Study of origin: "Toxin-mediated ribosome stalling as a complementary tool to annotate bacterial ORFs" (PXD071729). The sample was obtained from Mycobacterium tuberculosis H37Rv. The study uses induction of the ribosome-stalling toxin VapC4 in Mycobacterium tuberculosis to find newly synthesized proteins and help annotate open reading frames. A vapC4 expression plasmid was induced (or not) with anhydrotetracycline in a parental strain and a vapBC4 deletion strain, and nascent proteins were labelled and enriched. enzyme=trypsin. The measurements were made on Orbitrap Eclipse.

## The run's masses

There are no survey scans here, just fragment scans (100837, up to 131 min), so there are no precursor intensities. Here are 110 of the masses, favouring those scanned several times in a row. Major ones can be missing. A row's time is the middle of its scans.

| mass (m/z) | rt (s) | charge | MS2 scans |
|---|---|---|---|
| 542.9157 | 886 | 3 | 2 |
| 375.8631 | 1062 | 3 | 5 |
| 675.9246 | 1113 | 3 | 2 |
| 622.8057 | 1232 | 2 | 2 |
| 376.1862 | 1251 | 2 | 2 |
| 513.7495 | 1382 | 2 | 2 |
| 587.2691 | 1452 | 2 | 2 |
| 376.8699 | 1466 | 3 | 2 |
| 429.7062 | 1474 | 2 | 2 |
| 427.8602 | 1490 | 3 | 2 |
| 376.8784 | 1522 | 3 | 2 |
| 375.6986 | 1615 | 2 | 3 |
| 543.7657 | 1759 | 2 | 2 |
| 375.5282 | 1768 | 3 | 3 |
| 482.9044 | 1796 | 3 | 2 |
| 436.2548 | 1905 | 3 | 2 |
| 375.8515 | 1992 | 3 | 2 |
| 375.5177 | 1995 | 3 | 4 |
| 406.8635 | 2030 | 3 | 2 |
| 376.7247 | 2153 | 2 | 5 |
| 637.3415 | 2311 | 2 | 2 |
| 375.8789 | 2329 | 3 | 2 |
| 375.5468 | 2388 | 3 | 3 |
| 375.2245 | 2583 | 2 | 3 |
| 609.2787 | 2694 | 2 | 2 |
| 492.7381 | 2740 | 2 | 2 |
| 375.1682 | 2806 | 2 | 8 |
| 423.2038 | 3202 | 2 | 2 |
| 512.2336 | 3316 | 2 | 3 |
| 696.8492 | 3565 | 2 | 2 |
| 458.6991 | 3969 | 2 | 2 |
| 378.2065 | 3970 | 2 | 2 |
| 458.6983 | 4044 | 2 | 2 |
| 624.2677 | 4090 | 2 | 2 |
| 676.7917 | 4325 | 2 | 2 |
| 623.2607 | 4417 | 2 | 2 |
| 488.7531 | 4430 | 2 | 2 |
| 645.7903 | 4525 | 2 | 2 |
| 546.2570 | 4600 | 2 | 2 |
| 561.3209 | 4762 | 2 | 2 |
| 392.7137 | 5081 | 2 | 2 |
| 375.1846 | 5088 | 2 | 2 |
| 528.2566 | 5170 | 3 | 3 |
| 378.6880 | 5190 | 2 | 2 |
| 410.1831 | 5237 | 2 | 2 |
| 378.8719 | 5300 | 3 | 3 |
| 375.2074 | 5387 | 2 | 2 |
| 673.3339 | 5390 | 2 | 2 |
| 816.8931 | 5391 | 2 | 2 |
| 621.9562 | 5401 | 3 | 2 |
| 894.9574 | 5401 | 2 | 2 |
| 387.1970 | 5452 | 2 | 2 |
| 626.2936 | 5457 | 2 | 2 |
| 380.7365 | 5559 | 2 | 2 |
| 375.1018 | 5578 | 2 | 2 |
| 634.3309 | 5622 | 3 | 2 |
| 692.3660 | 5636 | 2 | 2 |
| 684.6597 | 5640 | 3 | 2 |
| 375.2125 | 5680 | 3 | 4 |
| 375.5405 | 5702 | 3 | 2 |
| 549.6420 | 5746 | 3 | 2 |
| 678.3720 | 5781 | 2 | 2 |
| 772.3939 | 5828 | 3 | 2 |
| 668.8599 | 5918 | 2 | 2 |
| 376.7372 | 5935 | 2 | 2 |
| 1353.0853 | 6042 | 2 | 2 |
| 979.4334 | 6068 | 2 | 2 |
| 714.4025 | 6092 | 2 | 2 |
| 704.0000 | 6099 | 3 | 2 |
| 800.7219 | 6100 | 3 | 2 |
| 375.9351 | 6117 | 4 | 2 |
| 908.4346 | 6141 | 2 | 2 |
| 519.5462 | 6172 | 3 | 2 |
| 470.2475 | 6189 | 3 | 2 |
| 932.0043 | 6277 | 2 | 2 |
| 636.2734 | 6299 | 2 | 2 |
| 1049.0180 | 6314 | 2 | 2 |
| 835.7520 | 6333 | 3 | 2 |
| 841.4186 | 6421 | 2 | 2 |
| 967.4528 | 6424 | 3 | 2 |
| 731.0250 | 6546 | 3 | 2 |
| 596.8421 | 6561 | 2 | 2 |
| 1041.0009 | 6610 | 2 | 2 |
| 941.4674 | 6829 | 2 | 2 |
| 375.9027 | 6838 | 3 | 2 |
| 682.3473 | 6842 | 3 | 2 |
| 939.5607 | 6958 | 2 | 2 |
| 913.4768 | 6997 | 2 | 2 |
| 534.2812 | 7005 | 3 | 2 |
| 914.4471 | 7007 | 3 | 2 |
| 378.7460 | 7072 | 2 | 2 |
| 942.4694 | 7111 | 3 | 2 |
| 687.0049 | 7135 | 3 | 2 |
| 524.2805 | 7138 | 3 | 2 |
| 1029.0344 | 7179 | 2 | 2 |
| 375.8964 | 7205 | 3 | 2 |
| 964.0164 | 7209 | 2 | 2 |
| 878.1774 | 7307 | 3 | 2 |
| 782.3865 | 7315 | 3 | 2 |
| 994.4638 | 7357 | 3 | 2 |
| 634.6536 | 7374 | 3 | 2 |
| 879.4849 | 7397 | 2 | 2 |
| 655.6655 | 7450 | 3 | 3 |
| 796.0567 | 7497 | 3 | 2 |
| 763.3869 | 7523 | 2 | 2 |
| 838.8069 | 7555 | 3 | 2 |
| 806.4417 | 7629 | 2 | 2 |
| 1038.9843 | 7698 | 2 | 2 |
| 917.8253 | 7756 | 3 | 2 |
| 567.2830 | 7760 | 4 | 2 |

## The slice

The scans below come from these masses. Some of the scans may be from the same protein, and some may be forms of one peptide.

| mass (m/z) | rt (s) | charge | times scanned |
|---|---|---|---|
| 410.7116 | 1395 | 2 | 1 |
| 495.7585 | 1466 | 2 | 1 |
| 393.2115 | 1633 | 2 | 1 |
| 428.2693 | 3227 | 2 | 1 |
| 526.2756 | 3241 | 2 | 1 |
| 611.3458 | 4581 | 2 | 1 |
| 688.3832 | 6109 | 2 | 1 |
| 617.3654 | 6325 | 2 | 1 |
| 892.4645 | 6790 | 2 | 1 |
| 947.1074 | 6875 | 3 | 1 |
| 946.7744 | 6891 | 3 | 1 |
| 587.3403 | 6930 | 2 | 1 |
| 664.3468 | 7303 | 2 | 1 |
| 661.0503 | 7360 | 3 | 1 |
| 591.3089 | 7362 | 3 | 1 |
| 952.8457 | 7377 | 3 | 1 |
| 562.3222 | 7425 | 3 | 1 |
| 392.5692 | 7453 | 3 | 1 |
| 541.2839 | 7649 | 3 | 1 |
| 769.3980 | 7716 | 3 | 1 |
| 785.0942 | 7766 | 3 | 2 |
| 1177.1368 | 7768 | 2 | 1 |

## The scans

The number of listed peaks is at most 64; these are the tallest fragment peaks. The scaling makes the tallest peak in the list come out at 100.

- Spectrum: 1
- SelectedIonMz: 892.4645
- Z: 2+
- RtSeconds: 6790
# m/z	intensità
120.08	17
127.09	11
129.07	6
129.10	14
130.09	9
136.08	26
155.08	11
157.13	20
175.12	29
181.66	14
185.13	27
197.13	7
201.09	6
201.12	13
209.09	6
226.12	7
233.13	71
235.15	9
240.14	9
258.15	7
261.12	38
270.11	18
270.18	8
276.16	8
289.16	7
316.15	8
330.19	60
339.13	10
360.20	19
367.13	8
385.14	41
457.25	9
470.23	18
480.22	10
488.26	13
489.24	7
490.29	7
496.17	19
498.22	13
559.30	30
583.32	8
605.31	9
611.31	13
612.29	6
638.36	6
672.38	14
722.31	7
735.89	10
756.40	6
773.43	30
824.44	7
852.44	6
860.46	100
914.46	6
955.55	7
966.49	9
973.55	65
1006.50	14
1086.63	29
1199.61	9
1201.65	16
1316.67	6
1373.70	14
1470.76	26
Candidate peptides: {"LAEPGDDLLSTIAQANR": 0.99}
What each peak is: 127.09 (internal PG-CO) | 155.08 (internal PG) | 157.13 (a_2) | 175.12 (y_1) | 185.13 (b_2) | 201.09 (internal AE) | 201.12 (internal LS) | 270.11 (internal PGD) | 289.16 (y_2) | 360.20 (y_3) | 385.14 (internal PGDD) | 488.26 (y_4) | 498.22 (internal PGDDL) | 559.30 (y_5) | 611.31 (internal PGDDLL) | 672.38 (y_6) | 735.89 (y_14++) | 756.40 (y_7-NH3) | 773.43 (y_7) | 860.46 (y_8) | 973.55 (y_9) | 1086.63 (y_10) | 1201.65 (y_11) | 1373.70 (y_13) | 1470.76 (y_14)

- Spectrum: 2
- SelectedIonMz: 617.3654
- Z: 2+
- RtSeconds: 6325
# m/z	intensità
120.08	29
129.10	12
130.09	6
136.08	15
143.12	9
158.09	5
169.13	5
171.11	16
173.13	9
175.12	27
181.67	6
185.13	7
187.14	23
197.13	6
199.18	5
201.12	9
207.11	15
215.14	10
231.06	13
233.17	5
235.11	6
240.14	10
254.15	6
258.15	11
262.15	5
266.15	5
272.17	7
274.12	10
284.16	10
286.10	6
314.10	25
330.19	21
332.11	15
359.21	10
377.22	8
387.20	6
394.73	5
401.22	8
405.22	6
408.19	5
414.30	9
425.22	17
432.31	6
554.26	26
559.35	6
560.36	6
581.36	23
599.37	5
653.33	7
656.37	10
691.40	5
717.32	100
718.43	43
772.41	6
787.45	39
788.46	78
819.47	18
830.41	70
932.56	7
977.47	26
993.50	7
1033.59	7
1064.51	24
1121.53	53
Candidate peptides: {"LSTLTPYLVAR": 0.90}
What each peak is: 136.08 (imm Y) | 158.09 (y_1-NH3) | 173.13 (a_2) | 175.12 (y_1) | 201.12 (b_2) | 284.16 (b_3-H2O) | 718.43 (y_6) | 819.47 (y_7) | 932.56 (y_8)

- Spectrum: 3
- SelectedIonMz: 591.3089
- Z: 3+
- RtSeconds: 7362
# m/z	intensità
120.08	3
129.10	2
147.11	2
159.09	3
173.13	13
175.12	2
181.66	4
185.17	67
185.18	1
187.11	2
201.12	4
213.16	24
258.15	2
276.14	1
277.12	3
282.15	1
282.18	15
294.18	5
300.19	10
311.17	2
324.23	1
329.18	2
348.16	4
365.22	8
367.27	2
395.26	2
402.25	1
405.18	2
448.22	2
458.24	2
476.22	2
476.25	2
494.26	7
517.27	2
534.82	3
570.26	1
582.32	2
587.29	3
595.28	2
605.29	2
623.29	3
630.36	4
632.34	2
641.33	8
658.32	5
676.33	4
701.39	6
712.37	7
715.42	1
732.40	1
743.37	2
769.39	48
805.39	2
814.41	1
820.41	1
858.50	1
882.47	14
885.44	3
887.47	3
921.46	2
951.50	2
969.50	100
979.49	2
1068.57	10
Candidate peptides: {"KAEGQTGAAAWALDNLR": 0.90}
What each peak is: 159.09 (imm W) | 175.12 (y_1) | 311.17 (b_3-H2O) | 329.18 (b_3) | 402.25 (y_3) | 517.27 (y_4) | 630.36 (y_5) | 701.39 (y_6) | 743.37 (b_8) | 814.41 (b_9) | 885.44 (b_10) | 887.47 (y_7)
Further peaks fit a co-eluting peptide: IVSIGAFEAFK (2+), giving 147.11 (y_1) | 213.16 (b_2) | 294.18 (y_2) | 300.19 (b_3) | 365.22 (y_3) | 494.26 (y_4) | 641.33 (y_5) | 712.37 (y_6) | 769.39 (y_7) | 882.47 (y_8) | 969.50 (y_9) | 1068.57 (y_10)

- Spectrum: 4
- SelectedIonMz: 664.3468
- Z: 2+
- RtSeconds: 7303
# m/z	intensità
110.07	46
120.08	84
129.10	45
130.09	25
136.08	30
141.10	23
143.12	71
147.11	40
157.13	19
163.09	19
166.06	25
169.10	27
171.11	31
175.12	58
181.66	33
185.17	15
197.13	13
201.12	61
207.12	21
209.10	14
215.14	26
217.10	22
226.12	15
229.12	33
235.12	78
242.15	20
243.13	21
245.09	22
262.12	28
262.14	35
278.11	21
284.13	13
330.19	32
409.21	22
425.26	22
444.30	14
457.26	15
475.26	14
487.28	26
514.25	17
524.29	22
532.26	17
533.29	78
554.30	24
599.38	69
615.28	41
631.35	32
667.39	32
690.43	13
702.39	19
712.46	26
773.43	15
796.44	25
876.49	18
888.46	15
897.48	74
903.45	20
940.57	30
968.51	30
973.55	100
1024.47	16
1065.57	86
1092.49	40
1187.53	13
Candidate peptides: {"FNPATEIEHLR with an M+1 precursor": 0.99}
What each peak is: 110.07 (imm H) | 120.08 (imm F) | 175.12 (y_1) | 245.09 (b_2-NH3) | 262.12 (b_2) | 425.26 (y_3) | 524.29 (y_9-H2O++) | 533.29 (y_9++) | 554.30 (y_4) | 667.39 (y_5) | 796.44 (y_6) | 897.48 (y_7) | 968.51 (y_8) | 1065.57 (y_9)

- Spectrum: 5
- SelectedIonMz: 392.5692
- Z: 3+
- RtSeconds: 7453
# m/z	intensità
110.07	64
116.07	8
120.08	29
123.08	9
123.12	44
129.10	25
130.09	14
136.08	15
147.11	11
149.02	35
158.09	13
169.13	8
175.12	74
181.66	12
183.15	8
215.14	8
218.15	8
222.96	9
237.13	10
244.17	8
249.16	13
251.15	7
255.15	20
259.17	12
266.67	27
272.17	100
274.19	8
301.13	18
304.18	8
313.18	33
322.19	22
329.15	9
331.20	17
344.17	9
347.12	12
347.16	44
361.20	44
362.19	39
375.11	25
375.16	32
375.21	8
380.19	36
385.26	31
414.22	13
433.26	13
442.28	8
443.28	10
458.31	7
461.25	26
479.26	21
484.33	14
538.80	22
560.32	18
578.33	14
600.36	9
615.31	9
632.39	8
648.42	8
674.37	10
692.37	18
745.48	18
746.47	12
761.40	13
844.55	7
Candidate peptides: {"ELHVVNVLPR": 0.99}
What each peak is: 110.07 (imm H) | 158.09 (y_1-NH3) | 175.12 (y_1) | 215.14 (a_2) | 255.15 (y_2-NH3) | 272.17 (y_2) | 362.19 (b_3-H2O) | 380.19 (b_3) | 385.26 (y_3) | 461.25 (b_4-H2O) | 479.26 (b_4) | 484.33 (y_4) | 560.32 (b_5-H2O) | 578.33 (b_5) | 674.37 (b_6-H2O) | 692.37 (b_6)

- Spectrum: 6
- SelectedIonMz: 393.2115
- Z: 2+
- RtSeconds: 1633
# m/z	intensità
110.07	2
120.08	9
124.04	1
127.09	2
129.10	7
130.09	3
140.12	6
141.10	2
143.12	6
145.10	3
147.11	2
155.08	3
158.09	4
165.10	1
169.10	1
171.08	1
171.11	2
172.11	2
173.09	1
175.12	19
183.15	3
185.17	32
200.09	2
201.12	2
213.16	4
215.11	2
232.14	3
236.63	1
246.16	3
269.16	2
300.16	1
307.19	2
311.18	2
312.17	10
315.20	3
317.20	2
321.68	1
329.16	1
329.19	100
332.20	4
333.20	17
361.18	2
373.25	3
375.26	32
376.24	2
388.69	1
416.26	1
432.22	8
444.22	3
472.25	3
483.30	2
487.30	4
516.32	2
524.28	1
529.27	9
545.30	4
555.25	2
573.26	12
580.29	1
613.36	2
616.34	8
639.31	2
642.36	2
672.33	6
Candidate peptides: {"LVEDPGR": 0.99}
What each peak is: 127.09 (internal PG-CO) | 155.08 (internal PG) | 158.09 (y_1-NH3) | 175.12 (y_1) | 185.17 (a_2) | 213.16 (b_2) | 215.11 (y_2-NH3) | 232.14 (y_2) | 311.18 (y_3-H2O) | 312.17 (y_3-NH3) | 329.19 (y_3) | 444.22 (y_4) | 555.25 (y_5-H2O) | 573.26 (y_5) | 672.33 (y_6)

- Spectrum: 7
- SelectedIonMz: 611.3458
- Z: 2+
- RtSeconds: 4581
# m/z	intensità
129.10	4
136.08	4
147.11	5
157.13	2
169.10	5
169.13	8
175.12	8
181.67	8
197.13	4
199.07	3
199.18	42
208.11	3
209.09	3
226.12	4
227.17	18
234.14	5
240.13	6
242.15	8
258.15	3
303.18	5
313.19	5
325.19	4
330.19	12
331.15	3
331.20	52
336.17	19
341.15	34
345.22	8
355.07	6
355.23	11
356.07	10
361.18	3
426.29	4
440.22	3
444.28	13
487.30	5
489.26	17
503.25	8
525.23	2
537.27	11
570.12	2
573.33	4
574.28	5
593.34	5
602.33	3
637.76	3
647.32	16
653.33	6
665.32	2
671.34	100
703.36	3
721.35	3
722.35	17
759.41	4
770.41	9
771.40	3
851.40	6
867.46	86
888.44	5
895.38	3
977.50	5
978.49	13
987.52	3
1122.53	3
Candidate peptides: {"LLQPVPAGDPSK": 0.99}
What each peak is: 129.10 (y_1-H2O) | 147.11 (y_1) | 169.10 (internal PA) | 169.13 (internal PV-CO) | 197.13 (internal PV) | 199.18 (a_2) | 226.12 (internal QP) | 227.17 (b_2) | 234.14 (y_2) | 242.15 (internal LQ) | 313.19 (y_3-H2O) | 325.19 (internal QPV) | 331.20 (y_3) | 336.17 (y_7++) | 341.15 (internal PAGD) | 355.23 (b_3) | 489.26 (y_10-H2O++) | 503.25 (y_5) | 525.23 (internal PAGDPS) | 537.27 (internal PVPAGD) | 574.28 (y_6) | 653.33 (y_7-H2O) | 671.34 (y_7) | 770.41 (y_8) | 867.46 (y_9) | 977.50 (y_10-H2O) | 978.49 (y_10-NH3)

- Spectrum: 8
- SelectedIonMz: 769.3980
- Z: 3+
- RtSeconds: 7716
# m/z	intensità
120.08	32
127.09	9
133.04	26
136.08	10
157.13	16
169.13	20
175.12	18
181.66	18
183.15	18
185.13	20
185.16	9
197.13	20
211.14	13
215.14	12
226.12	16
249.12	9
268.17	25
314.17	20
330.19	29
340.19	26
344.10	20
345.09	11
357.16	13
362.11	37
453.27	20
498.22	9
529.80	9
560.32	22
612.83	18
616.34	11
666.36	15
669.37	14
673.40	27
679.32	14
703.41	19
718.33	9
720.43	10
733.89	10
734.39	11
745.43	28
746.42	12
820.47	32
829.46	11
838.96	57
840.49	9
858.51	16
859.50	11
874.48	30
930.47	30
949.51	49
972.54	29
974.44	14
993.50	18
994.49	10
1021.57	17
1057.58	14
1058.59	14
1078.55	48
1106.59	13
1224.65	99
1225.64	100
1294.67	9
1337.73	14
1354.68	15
Candidate peptides: {"NSC[Carbamidomethyl]PVAPIELPSGHTAWLVTR with an M+1 precursor": 0.90}
What each peak is: 133.04 (imm C(cam)) | 175.12 (y_1) | 268.17 (internal PVA) | 340.19 (internal PIE) | 344.10 (b_3-H2O) | 345.09 (b_3-NH3) | 357.16 (internal C[Carbamidomethyl]PV) | 362.11 (b_3) | 453.27 (internal PIEL) | 612.83 (y_11++) | 669.37 (y_12++) | 733.89 (y_13++) | 734.39 (y_13++ 13C) | 745.43 (y_6) | 829.46 (y_7-NH3) | 838.96 (y_15++) | 874.48 (y_16++) | 972.54 (y_18++) | 1224.65 (y_11) | 1225.64 (y_11 13C) | 1337.73 (y_12)

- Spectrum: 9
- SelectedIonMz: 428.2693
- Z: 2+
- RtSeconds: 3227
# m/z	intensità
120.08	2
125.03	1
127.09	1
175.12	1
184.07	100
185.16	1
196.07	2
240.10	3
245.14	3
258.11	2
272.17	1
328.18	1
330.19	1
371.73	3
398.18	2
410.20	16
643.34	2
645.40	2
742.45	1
Candidate peptides: {"LPANITVK": 0.90}
What each peak is: 371.73 (y_7++) | 645.40 (y_6) | 742.45 (y_7)

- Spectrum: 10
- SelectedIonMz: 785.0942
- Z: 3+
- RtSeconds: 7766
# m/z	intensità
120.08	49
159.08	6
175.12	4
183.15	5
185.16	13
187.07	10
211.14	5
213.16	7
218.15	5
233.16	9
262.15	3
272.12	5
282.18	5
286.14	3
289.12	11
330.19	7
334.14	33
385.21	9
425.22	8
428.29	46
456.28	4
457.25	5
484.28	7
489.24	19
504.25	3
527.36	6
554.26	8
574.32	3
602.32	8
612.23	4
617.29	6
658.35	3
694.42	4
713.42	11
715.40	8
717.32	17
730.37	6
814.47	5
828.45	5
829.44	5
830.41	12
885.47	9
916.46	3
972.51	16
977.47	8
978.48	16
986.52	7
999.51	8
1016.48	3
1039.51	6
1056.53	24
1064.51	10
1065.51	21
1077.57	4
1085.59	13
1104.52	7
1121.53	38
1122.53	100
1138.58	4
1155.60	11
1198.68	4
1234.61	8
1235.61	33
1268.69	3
Candidate peptides: {"LVGDVPIYDIIVGNGDGEVPLAK": 0.99}
What each peak is: 185.16 (a_2) | 213.16 (b_2) | 218.15 (y_2) | 272.12 (internal VGD) | 282.18 (internal PLA) | 286.14 (internal GEV) | 385.21 (b_4) | 428.29 (y_4) | 456.28 (a_5) | 484.28 (b_5) | 489.24 (internal PIYD) | 527.36 (y_5) | 602.32 (internal PIYDI) | 694.42 (b_7) | 713.42 (y_7) | 715.40 (internal PIYDII) | 828.45 (y_8) | 885.47 (y_9) | 972.51 (b_9) | 999.51 (y_10) | 1039.51 (y_11-NH3) | 1056.53 (y_11) | 1085.59 (b_10) | 1138.58 (y_12-NH3) | 1155.60 (y_12) | 1198.68 (b_11) | 1268.69 (y_13)
Further peaks fit a co-eluting peptide: DAFLGSFLYEYSR (2+), giving 175.12 (y_1) | 187.07 (b_2) | 262.15 (y_2) | 334.14 (b_3) | 425.22 (y_3) | 504.25 (b_5) | 554.26 (y_4) | 717.32 (y_5) | 830.41 (y_6) | 977.47 (y_7) | 1064.51 (y_8) | 1121.53 (y_9) | 1234.61 (y_10)

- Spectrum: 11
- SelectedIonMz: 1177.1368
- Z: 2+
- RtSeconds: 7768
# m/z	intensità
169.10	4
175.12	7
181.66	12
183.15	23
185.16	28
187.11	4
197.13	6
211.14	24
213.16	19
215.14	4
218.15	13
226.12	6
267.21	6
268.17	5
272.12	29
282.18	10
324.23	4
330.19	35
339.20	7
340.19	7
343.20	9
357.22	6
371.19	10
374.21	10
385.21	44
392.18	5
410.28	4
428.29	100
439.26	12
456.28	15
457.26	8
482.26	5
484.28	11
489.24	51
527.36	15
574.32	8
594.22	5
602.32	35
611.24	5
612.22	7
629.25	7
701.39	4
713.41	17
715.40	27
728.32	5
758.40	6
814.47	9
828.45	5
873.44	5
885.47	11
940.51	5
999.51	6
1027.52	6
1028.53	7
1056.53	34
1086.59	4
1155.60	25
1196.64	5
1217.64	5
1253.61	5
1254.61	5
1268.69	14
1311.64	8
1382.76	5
Same neutral mass as scan 10, at another charge and at about the same time. The peaks in common include that scan's y_5, y_7, y_8, y_9, y_10, y_11, y_12 and y_13.
Candidate peptides: {"LVGDVPIYDIIVGNGDGEVPLAK": 0.99}
What each peak is: 183.15 (internal PI-CO) | 185.16 (a_2) | 197.13 (internal VP) | 211.14 (internal PI) | 213.16 (b_2) | 218.15 (y_2) | 272.12 (internal VGD) | 282.18 (internal PLA) | 357.22 (a_4) | 371.19 (internal VGDV) | 374.21 (internal PIY) | 385.21 (b_4) | 392.18 (internal IYD) | 410.28 (y_4-H2O) | 428.29 (y_4) | 439.26 (internal EVPL) | 456.28 (a_5) | 484.28 (b_5) | 489.24 (internal PIYD) | 527.36 (y_5) | 602.32 (internal PIYDI) | 713.41 (y_7) | 715.40 (internal PIYDII) | 828.45 (y_8) | 885.47 (y_9) | 999.51 (y_10) | 1056.53 (y_11) | 1155.60 (y_12) | 1268.69 (y_13)

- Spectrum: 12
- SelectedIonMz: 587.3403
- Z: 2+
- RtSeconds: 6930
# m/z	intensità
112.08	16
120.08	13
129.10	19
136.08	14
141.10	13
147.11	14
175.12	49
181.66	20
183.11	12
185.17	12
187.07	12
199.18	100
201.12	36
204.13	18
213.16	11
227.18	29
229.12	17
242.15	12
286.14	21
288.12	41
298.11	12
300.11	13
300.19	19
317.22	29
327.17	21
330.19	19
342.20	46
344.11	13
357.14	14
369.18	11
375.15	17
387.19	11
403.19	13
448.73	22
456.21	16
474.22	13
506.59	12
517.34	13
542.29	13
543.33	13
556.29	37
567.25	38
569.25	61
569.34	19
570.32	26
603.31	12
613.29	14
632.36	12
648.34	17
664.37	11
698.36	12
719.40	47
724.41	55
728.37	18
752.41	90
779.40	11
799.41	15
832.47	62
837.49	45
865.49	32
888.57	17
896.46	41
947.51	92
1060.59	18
Candidate peptides: {"LLDISDSILGK": 0.99}
What each peak is: 129.10 (y_1-H2O) | 147.11 (y_1) | 199.18 (a_2) | 204.13 (y_2) | 227.18 (b_2) | 300.19 (y_3-NH3) | 317.22 (y_3) | 342.20 (b_3) | 517.34 (y_5) | 632.36 (y_6) | 719.40 (y_7) | 947.51 (y_9) | 1060.59 (y_10)

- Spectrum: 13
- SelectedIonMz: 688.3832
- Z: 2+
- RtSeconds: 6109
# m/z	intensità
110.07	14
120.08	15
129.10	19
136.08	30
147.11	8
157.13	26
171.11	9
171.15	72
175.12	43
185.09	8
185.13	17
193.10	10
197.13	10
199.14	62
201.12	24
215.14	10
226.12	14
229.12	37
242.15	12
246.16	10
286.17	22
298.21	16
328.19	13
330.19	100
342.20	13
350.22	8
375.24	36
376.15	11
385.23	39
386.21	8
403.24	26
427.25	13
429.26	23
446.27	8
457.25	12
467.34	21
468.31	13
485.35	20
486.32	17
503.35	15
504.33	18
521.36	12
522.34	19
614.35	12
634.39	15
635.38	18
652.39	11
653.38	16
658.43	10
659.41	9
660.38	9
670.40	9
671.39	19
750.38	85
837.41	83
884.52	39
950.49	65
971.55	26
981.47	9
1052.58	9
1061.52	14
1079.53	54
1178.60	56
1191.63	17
Candidate peptides: {"ALGYSPELVTAVR": 0.99}
What each peak is: 136.08 (imm Y) | 157.13 (a_2) | 175.12 (y_1) | 185.13 (b_2) | 242.15 (b_3) | 385.23 (y_7-H2O++) | 446.27 (y_4) | 658.43 (y_6) | 884.52 (y_8) | 971.55 (y_9) | 1191.63 (y_11)

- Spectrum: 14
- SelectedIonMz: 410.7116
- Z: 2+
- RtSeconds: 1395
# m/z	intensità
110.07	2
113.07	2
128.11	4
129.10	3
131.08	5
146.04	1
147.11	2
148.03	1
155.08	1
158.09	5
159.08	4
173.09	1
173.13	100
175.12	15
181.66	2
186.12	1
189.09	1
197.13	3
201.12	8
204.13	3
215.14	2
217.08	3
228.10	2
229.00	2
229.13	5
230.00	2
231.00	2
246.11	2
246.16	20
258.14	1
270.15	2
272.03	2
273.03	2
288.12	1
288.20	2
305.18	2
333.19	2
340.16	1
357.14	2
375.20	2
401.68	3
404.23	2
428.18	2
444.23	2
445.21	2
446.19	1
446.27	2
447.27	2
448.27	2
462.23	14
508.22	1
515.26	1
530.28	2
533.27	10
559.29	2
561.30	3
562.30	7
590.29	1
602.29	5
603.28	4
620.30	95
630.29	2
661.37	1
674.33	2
Candidate peptides: {"SISASEAR": 0.99}
What each peak is: 131.08 (internal SA-CO) | 158.09 (y_1-NH3) | 159.08 (internal SA) | 173.13 (a_2) | 175.12 (y_1) | 189.09 (internal SE-CO) | 201.12 (b_2) | 217.08 (internal SE) | 228.10 (internal SAS-H2O) | 229.13 (y_2-NH3) | 246.11 (internal SAS) | 246.16 (y_2) | 270.15 (b_3-H2O) | 288.12 (internal ASE) | 375.20 (y_3) | 444.23 (y_4-H2O) | 462.23 (y_4) | 515.26 (y_5-H2O) | 533.27 (y_5) | 602.29 (y_6-H2O) | 620.30 (y_6)

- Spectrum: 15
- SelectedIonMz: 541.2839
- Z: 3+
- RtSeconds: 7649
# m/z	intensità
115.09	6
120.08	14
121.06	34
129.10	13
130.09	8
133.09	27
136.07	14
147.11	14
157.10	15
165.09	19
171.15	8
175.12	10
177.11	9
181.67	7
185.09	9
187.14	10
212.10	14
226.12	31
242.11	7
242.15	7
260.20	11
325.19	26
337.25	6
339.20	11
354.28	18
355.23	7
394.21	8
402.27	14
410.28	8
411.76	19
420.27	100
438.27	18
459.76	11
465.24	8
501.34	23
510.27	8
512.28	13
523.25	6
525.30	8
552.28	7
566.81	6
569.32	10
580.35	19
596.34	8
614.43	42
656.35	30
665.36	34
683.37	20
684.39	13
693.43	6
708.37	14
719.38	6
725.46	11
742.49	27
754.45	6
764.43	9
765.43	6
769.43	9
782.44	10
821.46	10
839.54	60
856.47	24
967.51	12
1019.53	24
Candidate peptides: {"SPGFTLYSLSGHVTR": 0.99}
What each peak is: 120.08 (imm F) | 136.07 (imm Y) | 157.10 (a_2) | 175.12 (y_1) | 185.09 (b_2) | 242.11 (b_3) | 510.27 (y_9++) | 512.28 (y_14+++) | 566.81 (y_10++) | 569.32 (y_5) | 656.35 (y_6) | 719.38 (y_13++) | 769.43 (y_7) | 856.47 (y_8) | 1019.53 (y_9)

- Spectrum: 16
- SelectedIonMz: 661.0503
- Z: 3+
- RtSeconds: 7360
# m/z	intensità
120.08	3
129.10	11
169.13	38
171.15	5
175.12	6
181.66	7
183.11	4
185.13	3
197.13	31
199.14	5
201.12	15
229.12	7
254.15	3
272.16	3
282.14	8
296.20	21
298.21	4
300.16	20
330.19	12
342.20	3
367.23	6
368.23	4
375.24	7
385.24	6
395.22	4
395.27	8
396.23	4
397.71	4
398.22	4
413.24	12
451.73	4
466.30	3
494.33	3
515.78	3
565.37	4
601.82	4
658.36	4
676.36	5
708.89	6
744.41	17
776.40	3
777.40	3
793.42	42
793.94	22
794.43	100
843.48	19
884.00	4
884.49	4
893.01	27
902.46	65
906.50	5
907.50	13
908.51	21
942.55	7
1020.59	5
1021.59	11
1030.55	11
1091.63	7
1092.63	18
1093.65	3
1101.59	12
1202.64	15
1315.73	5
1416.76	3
Candidate peptides: {"PVVVVATLTAKPESVDTVR": 0.99}
What each peak is: 169.13 (a_2) | 171.15 (internal VV-CO) | 175.12 (y_1) | 183.11 (internal TV-H2O) | 197.13 (b_2) | 199.14 (internal VV) | 201.12 (internal TV) | 254.15 (internal VAT-H2O) | 272.16 (internal VAT) | 296.20 (b_3) | 298.21 (internal VVV) | 375.24 (y_3) | 385.24 (internal VATL) | 395.27 (b_4) | 451.73 (y_8++) | 494.33 (b_5) | 515.78 (y_9++) | 565.37 (b_6) | 601.82 (y_11++) | 658.36 (y_12++) | 676.36 (y_6) | 708.89 (y_13++) | 744.41 (y_14++) | 793.94 (y_15++) | 843.48 (y_16++) | 884.00 (y_17-H2O++) | 884.49 (y_17-NH3++) | 893.01 (y_17++) | 902.46 (y_8) | 942.55 (y_18++) | 1030.55 (y_9) | 1101.59 (y_10) | 1202.64 (y_11) | 1315.73 (y_12) | 1416.76 (y_13)
Further peaks fit a co-eluting peptide: EVALLPFTSSVR (2+), giving 229.12 (b_2) | 300.16 (b_3) | 413.24 (b_4) | 793.42 (y_7) | 906.50 (y_8)

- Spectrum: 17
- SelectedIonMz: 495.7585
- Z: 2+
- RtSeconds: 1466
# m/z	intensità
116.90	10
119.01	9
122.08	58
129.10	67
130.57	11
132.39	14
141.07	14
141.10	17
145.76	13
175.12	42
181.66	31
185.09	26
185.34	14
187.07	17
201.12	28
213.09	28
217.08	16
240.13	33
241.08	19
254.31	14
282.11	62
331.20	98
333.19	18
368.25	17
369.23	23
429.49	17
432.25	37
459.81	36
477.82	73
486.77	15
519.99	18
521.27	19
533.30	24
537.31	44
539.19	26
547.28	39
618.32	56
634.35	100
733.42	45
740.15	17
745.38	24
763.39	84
Candidate peptides: unidentified

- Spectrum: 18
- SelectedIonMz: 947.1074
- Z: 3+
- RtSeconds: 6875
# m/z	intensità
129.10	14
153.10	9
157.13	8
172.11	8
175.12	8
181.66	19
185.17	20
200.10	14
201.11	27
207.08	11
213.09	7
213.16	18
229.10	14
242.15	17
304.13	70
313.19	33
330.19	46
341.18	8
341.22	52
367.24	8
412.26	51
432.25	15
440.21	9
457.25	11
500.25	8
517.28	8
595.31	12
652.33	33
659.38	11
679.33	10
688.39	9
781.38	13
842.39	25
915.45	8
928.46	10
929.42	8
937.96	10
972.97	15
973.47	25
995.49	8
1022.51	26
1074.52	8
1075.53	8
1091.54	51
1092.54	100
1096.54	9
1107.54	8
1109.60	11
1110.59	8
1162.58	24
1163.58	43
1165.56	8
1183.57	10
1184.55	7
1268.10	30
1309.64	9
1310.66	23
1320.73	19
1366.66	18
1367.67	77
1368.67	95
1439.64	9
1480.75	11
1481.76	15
Candidate peptides: {"KPPFC[Carbamidomethyl]PDPAEAAASPVTHAVTSSTDPMG with an M+1 precursor": 0.60}
What each peak is: 153.10 (b_3-H2O++) | 207.08 (y_2) | 304.13 (y_3) | 842.39 (b_7) | 928.46 (b_18-H2O++) | 972.97 (b_19++) | 973.47 (b_19++ 13C) | 1022.51 (b_20++) | 1107.54 (b_22-H2O++) | 1268.10 (b_25++)

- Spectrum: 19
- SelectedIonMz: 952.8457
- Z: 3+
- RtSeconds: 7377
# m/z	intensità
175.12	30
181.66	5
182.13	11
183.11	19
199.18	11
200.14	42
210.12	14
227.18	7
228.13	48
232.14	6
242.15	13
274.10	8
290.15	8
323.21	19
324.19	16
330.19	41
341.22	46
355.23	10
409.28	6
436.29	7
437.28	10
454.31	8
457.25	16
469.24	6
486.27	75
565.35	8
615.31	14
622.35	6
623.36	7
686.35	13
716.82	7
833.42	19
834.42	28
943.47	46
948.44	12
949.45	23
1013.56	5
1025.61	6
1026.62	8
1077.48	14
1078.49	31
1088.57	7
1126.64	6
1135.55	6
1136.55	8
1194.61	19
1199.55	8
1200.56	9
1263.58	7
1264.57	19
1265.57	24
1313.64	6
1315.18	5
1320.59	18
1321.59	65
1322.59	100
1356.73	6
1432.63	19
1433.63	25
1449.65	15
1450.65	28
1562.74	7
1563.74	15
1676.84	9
Candidate peptides: no reliable match
A peptide near this m/z would explain some peaks: QVLLQGWEDFAEPVDR (2+), giving 175.12 (y_1) | 228.13 (b_2) | 290.15 (y_2) | 341.22 (b_3) | 454.31 (b_4) | 486.27 (y_4) | 615.31 (y_5) | 686.35 (y_6) | 833.42 (y_7) | 948.44 (y_8) | 1077.48 (y_9) | 1320.59 (y_11)

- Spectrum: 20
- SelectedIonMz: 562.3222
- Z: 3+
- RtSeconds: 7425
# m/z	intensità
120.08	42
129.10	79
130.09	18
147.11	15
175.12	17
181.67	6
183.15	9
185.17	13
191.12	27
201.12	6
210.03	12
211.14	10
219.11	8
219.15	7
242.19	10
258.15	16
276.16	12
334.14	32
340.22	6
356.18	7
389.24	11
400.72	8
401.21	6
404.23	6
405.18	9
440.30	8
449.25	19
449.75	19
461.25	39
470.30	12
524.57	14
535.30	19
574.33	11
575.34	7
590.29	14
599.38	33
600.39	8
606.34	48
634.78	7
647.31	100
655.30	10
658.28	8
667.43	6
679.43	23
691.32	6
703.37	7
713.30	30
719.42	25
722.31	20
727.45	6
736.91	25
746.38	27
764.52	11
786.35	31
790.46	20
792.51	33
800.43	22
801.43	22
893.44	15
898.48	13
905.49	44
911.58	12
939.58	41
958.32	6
Candidate peptides: {"VIGRPGVIFVGEGSAAR": 0.99}
What each peak is: 120.08 (imm F) | 175.12 (y_1) | 185.17 (a_2) | 242.19 (a_3) | 340.22 (b_7++) | 404.23 (y_4) | 461.25 (y_5) | 470.30 (b_9++) | 590.29 (y_6) | 647.31 (y_7) | 679.43 (b_7) | 736.91 (y_15++) | 746.38 (y_8) | 764.52 (a_8) | 792.51 (b_8) | 893.44 (y_9) | 911.58 (a_9) | 939.58 (b_9)
Further peaks fit a co-eluting peptide: M[Oxidation]LWHAMPPELNTAR (3+), giving 574.33 (y_5) | 655.30 (b_5) | 703.37 (y_6) | 786.35 (b_6) | 800.43 (y_7)

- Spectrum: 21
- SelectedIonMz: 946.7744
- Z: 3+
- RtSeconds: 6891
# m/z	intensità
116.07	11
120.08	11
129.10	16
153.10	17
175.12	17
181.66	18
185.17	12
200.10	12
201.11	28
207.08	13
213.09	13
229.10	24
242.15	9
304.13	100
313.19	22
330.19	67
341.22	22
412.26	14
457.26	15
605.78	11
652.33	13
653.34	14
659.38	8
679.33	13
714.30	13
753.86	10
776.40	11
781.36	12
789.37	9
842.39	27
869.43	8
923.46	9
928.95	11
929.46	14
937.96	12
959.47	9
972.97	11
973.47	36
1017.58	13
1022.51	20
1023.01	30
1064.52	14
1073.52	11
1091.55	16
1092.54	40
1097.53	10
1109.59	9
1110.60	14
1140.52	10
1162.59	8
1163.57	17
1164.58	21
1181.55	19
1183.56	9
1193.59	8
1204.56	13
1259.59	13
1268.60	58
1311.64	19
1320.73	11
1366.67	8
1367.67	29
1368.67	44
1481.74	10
Candidate peptides: {"KPPFC[Carbamidomethyl]PDPAEAAASPVTHAVTSSTDPMG": 0.60}
What each peak is: 120.08 (imm F) | 153.10 (b_3-H2O++) | 207.08 (y_2) | 304.13 (y_3) | 605.78 (b_11++) | 714.30 (internal PPFC[Carbamidomethyl]PD) | 842.39 (b_7) | 972.97 (b_19++) | 1022.51 (b_20++) | 1023.01 (b_20++ 13C) | 1064.52 (b_21-NH3++) | 1259.59 (b_25-NH3++)
Further peaks fit a co-eluting peptide: VLQAIGFAPNVEGYGLDK (2+), giving 341.22 (b_3) | 412.26 (b_4) | 652.33 (y_6) | 1366.67 (y_13)

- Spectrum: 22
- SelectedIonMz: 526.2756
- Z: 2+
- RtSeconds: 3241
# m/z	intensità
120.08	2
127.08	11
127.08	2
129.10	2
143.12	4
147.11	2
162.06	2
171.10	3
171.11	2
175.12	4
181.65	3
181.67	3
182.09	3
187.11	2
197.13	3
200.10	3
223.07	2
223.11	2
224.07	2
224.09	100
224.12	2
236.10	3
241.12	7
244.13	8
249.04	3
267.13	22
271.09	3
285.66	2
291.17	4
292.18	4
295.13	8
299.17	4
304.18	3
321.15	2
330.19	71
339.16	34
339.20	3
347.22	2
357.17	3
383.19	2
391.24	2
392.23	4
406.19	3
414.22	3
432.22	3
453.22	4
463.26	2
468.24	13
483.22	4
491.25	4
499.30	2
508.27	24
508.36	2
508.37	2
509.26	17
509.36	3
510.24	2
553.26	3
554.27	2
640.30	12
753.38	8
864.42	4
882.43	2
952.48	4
Candidate peptides: {"VAQISFDSGK": 0.90}
What each peak is: 120.08 (imm F) | 129.10 (y_1-H2O) | 143.12 (a_2) | 147.11 (y_1) | 171.11 (b_2) | 187.11 (y_2-NH3) | 291.17 (y_3) | 299.17 (b_3) | 406.19 (y_4) | 432.22 (y_8-H2O++) | 468.24 (y_9-NH3++) | 553.26 (y_5) | 640.30 (y_6) | 753.38 (y_7) | 864.42 (y_8-NH3) | 952.48 (y_9)

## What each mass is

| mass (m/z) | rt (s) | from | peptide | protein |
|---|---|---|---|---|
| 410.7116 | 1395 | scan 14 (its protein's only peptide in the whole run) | SISASEAR | relJ (rests on one peptide) |
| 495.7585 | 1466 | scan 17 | unassigned | - |
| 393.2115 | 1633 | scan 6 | LVEDPGR | cyp141 |
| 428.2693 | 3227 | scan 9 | LPANITVK | Rv2219 |
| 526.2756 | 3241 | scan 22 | VAQISFDSGK | papA2 |
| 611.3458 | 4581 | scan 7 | LLQPVPAGDPSK | Conserved protein (O33291) |
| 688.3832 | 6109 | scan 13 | ALGYSPELVTAVR | mbtI |
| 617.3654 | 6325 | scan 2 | LSTLTPYLVAR | mbtI |
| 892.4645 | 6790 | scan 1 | LAEPGDDLLSTIAQANR | cyp141 |
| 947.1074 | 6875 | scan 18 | KPPFC[Carbamidomethyl]PDPAEAAASPVTHAVTSSTDPMG with an M+1 precursor (uncertain) | Probable phosphoglycerate mutase (Phosphoglyceromutase) (Phosphoglycerate phosphomutase) (P96241), if the peptide is right |
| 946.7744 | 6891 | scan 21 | KPPFC[Carbamidomethyl]PDPAEAAASPVTHAVTSSTDPMG (uncertain) | Probable phosphoglycerate mutase (Phosphoglyceromutase) (Phosphoglycerate phosphomutase) (P96241), if the peptide is right |
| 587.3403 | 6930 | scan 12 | LLDISDSILGK | nuoF |
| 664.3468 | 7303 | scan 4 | FNPATEIEHLR with an M+1 precursor | cyp141 |
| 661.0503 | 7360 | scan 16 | PVVVVATLTAKPESVDTVR | Conserved protein (O33291) |
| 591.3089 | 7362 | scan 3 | KAEGQTGAAAWALDNLR | Rv2219 |
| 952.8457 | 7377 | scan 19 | unassigned | - |
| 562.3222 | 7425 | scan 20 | VIGRPGVIFVGEGSAAR | Rv2219 |
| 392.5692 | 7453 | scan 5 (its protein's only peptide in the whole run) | ELHVVNVLPR | menE (rests on one peptide) |
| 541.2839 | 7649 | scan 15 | SPGFTLYSLSGHVTR | nuoF |
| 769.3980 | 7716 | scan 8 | NSC[Carbamidomethyl]PVAPIELPSGHTAWLVTR with an M+1 precursor | cyp141 |
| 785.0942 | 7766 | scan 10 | LVGDVPIYDIIVGNGDGEVPLAK | Rv2219 |
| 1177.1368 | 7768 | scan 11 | LVGDVPIYDIIVGNGDGEVPLAK | Rv2219 |

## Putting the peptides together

- Scans 1, 4, 6 and 8: 4 peptides of Putative cytochrome P450 141 (cyp141, P9WPL7). These scans cover residues 28-48, 199-215, 261-267 and 278-288 of its 400 residues.
- Scans 2 and 13: 2 peptides of Salicylate synthase (mbtI, P9WFX1). These scans cover residues 246-258 and 439-449 of its 450 residues.
- Scans 3, 9, 10, 11 and 20: 4 peptides of Uncharacterized protein Rv2219 (Rv2219, P9WLI1). These scans cover residues 103-119, 140-156, 171-193 and 201-208 of its 250 residues.
- Scans 7 and 16: 2 peptides of Conserved protein (Rv2749, O33291). These scans cover residues 2-20 and 88-99 of its 104 residues.
- Scans 12 and 15: 2 peptides of NADH-quinone oxidoreductase subunit F (nuoF, P9WIV7). These scans cover residues 247-261 and 386-396 of its 445 residues.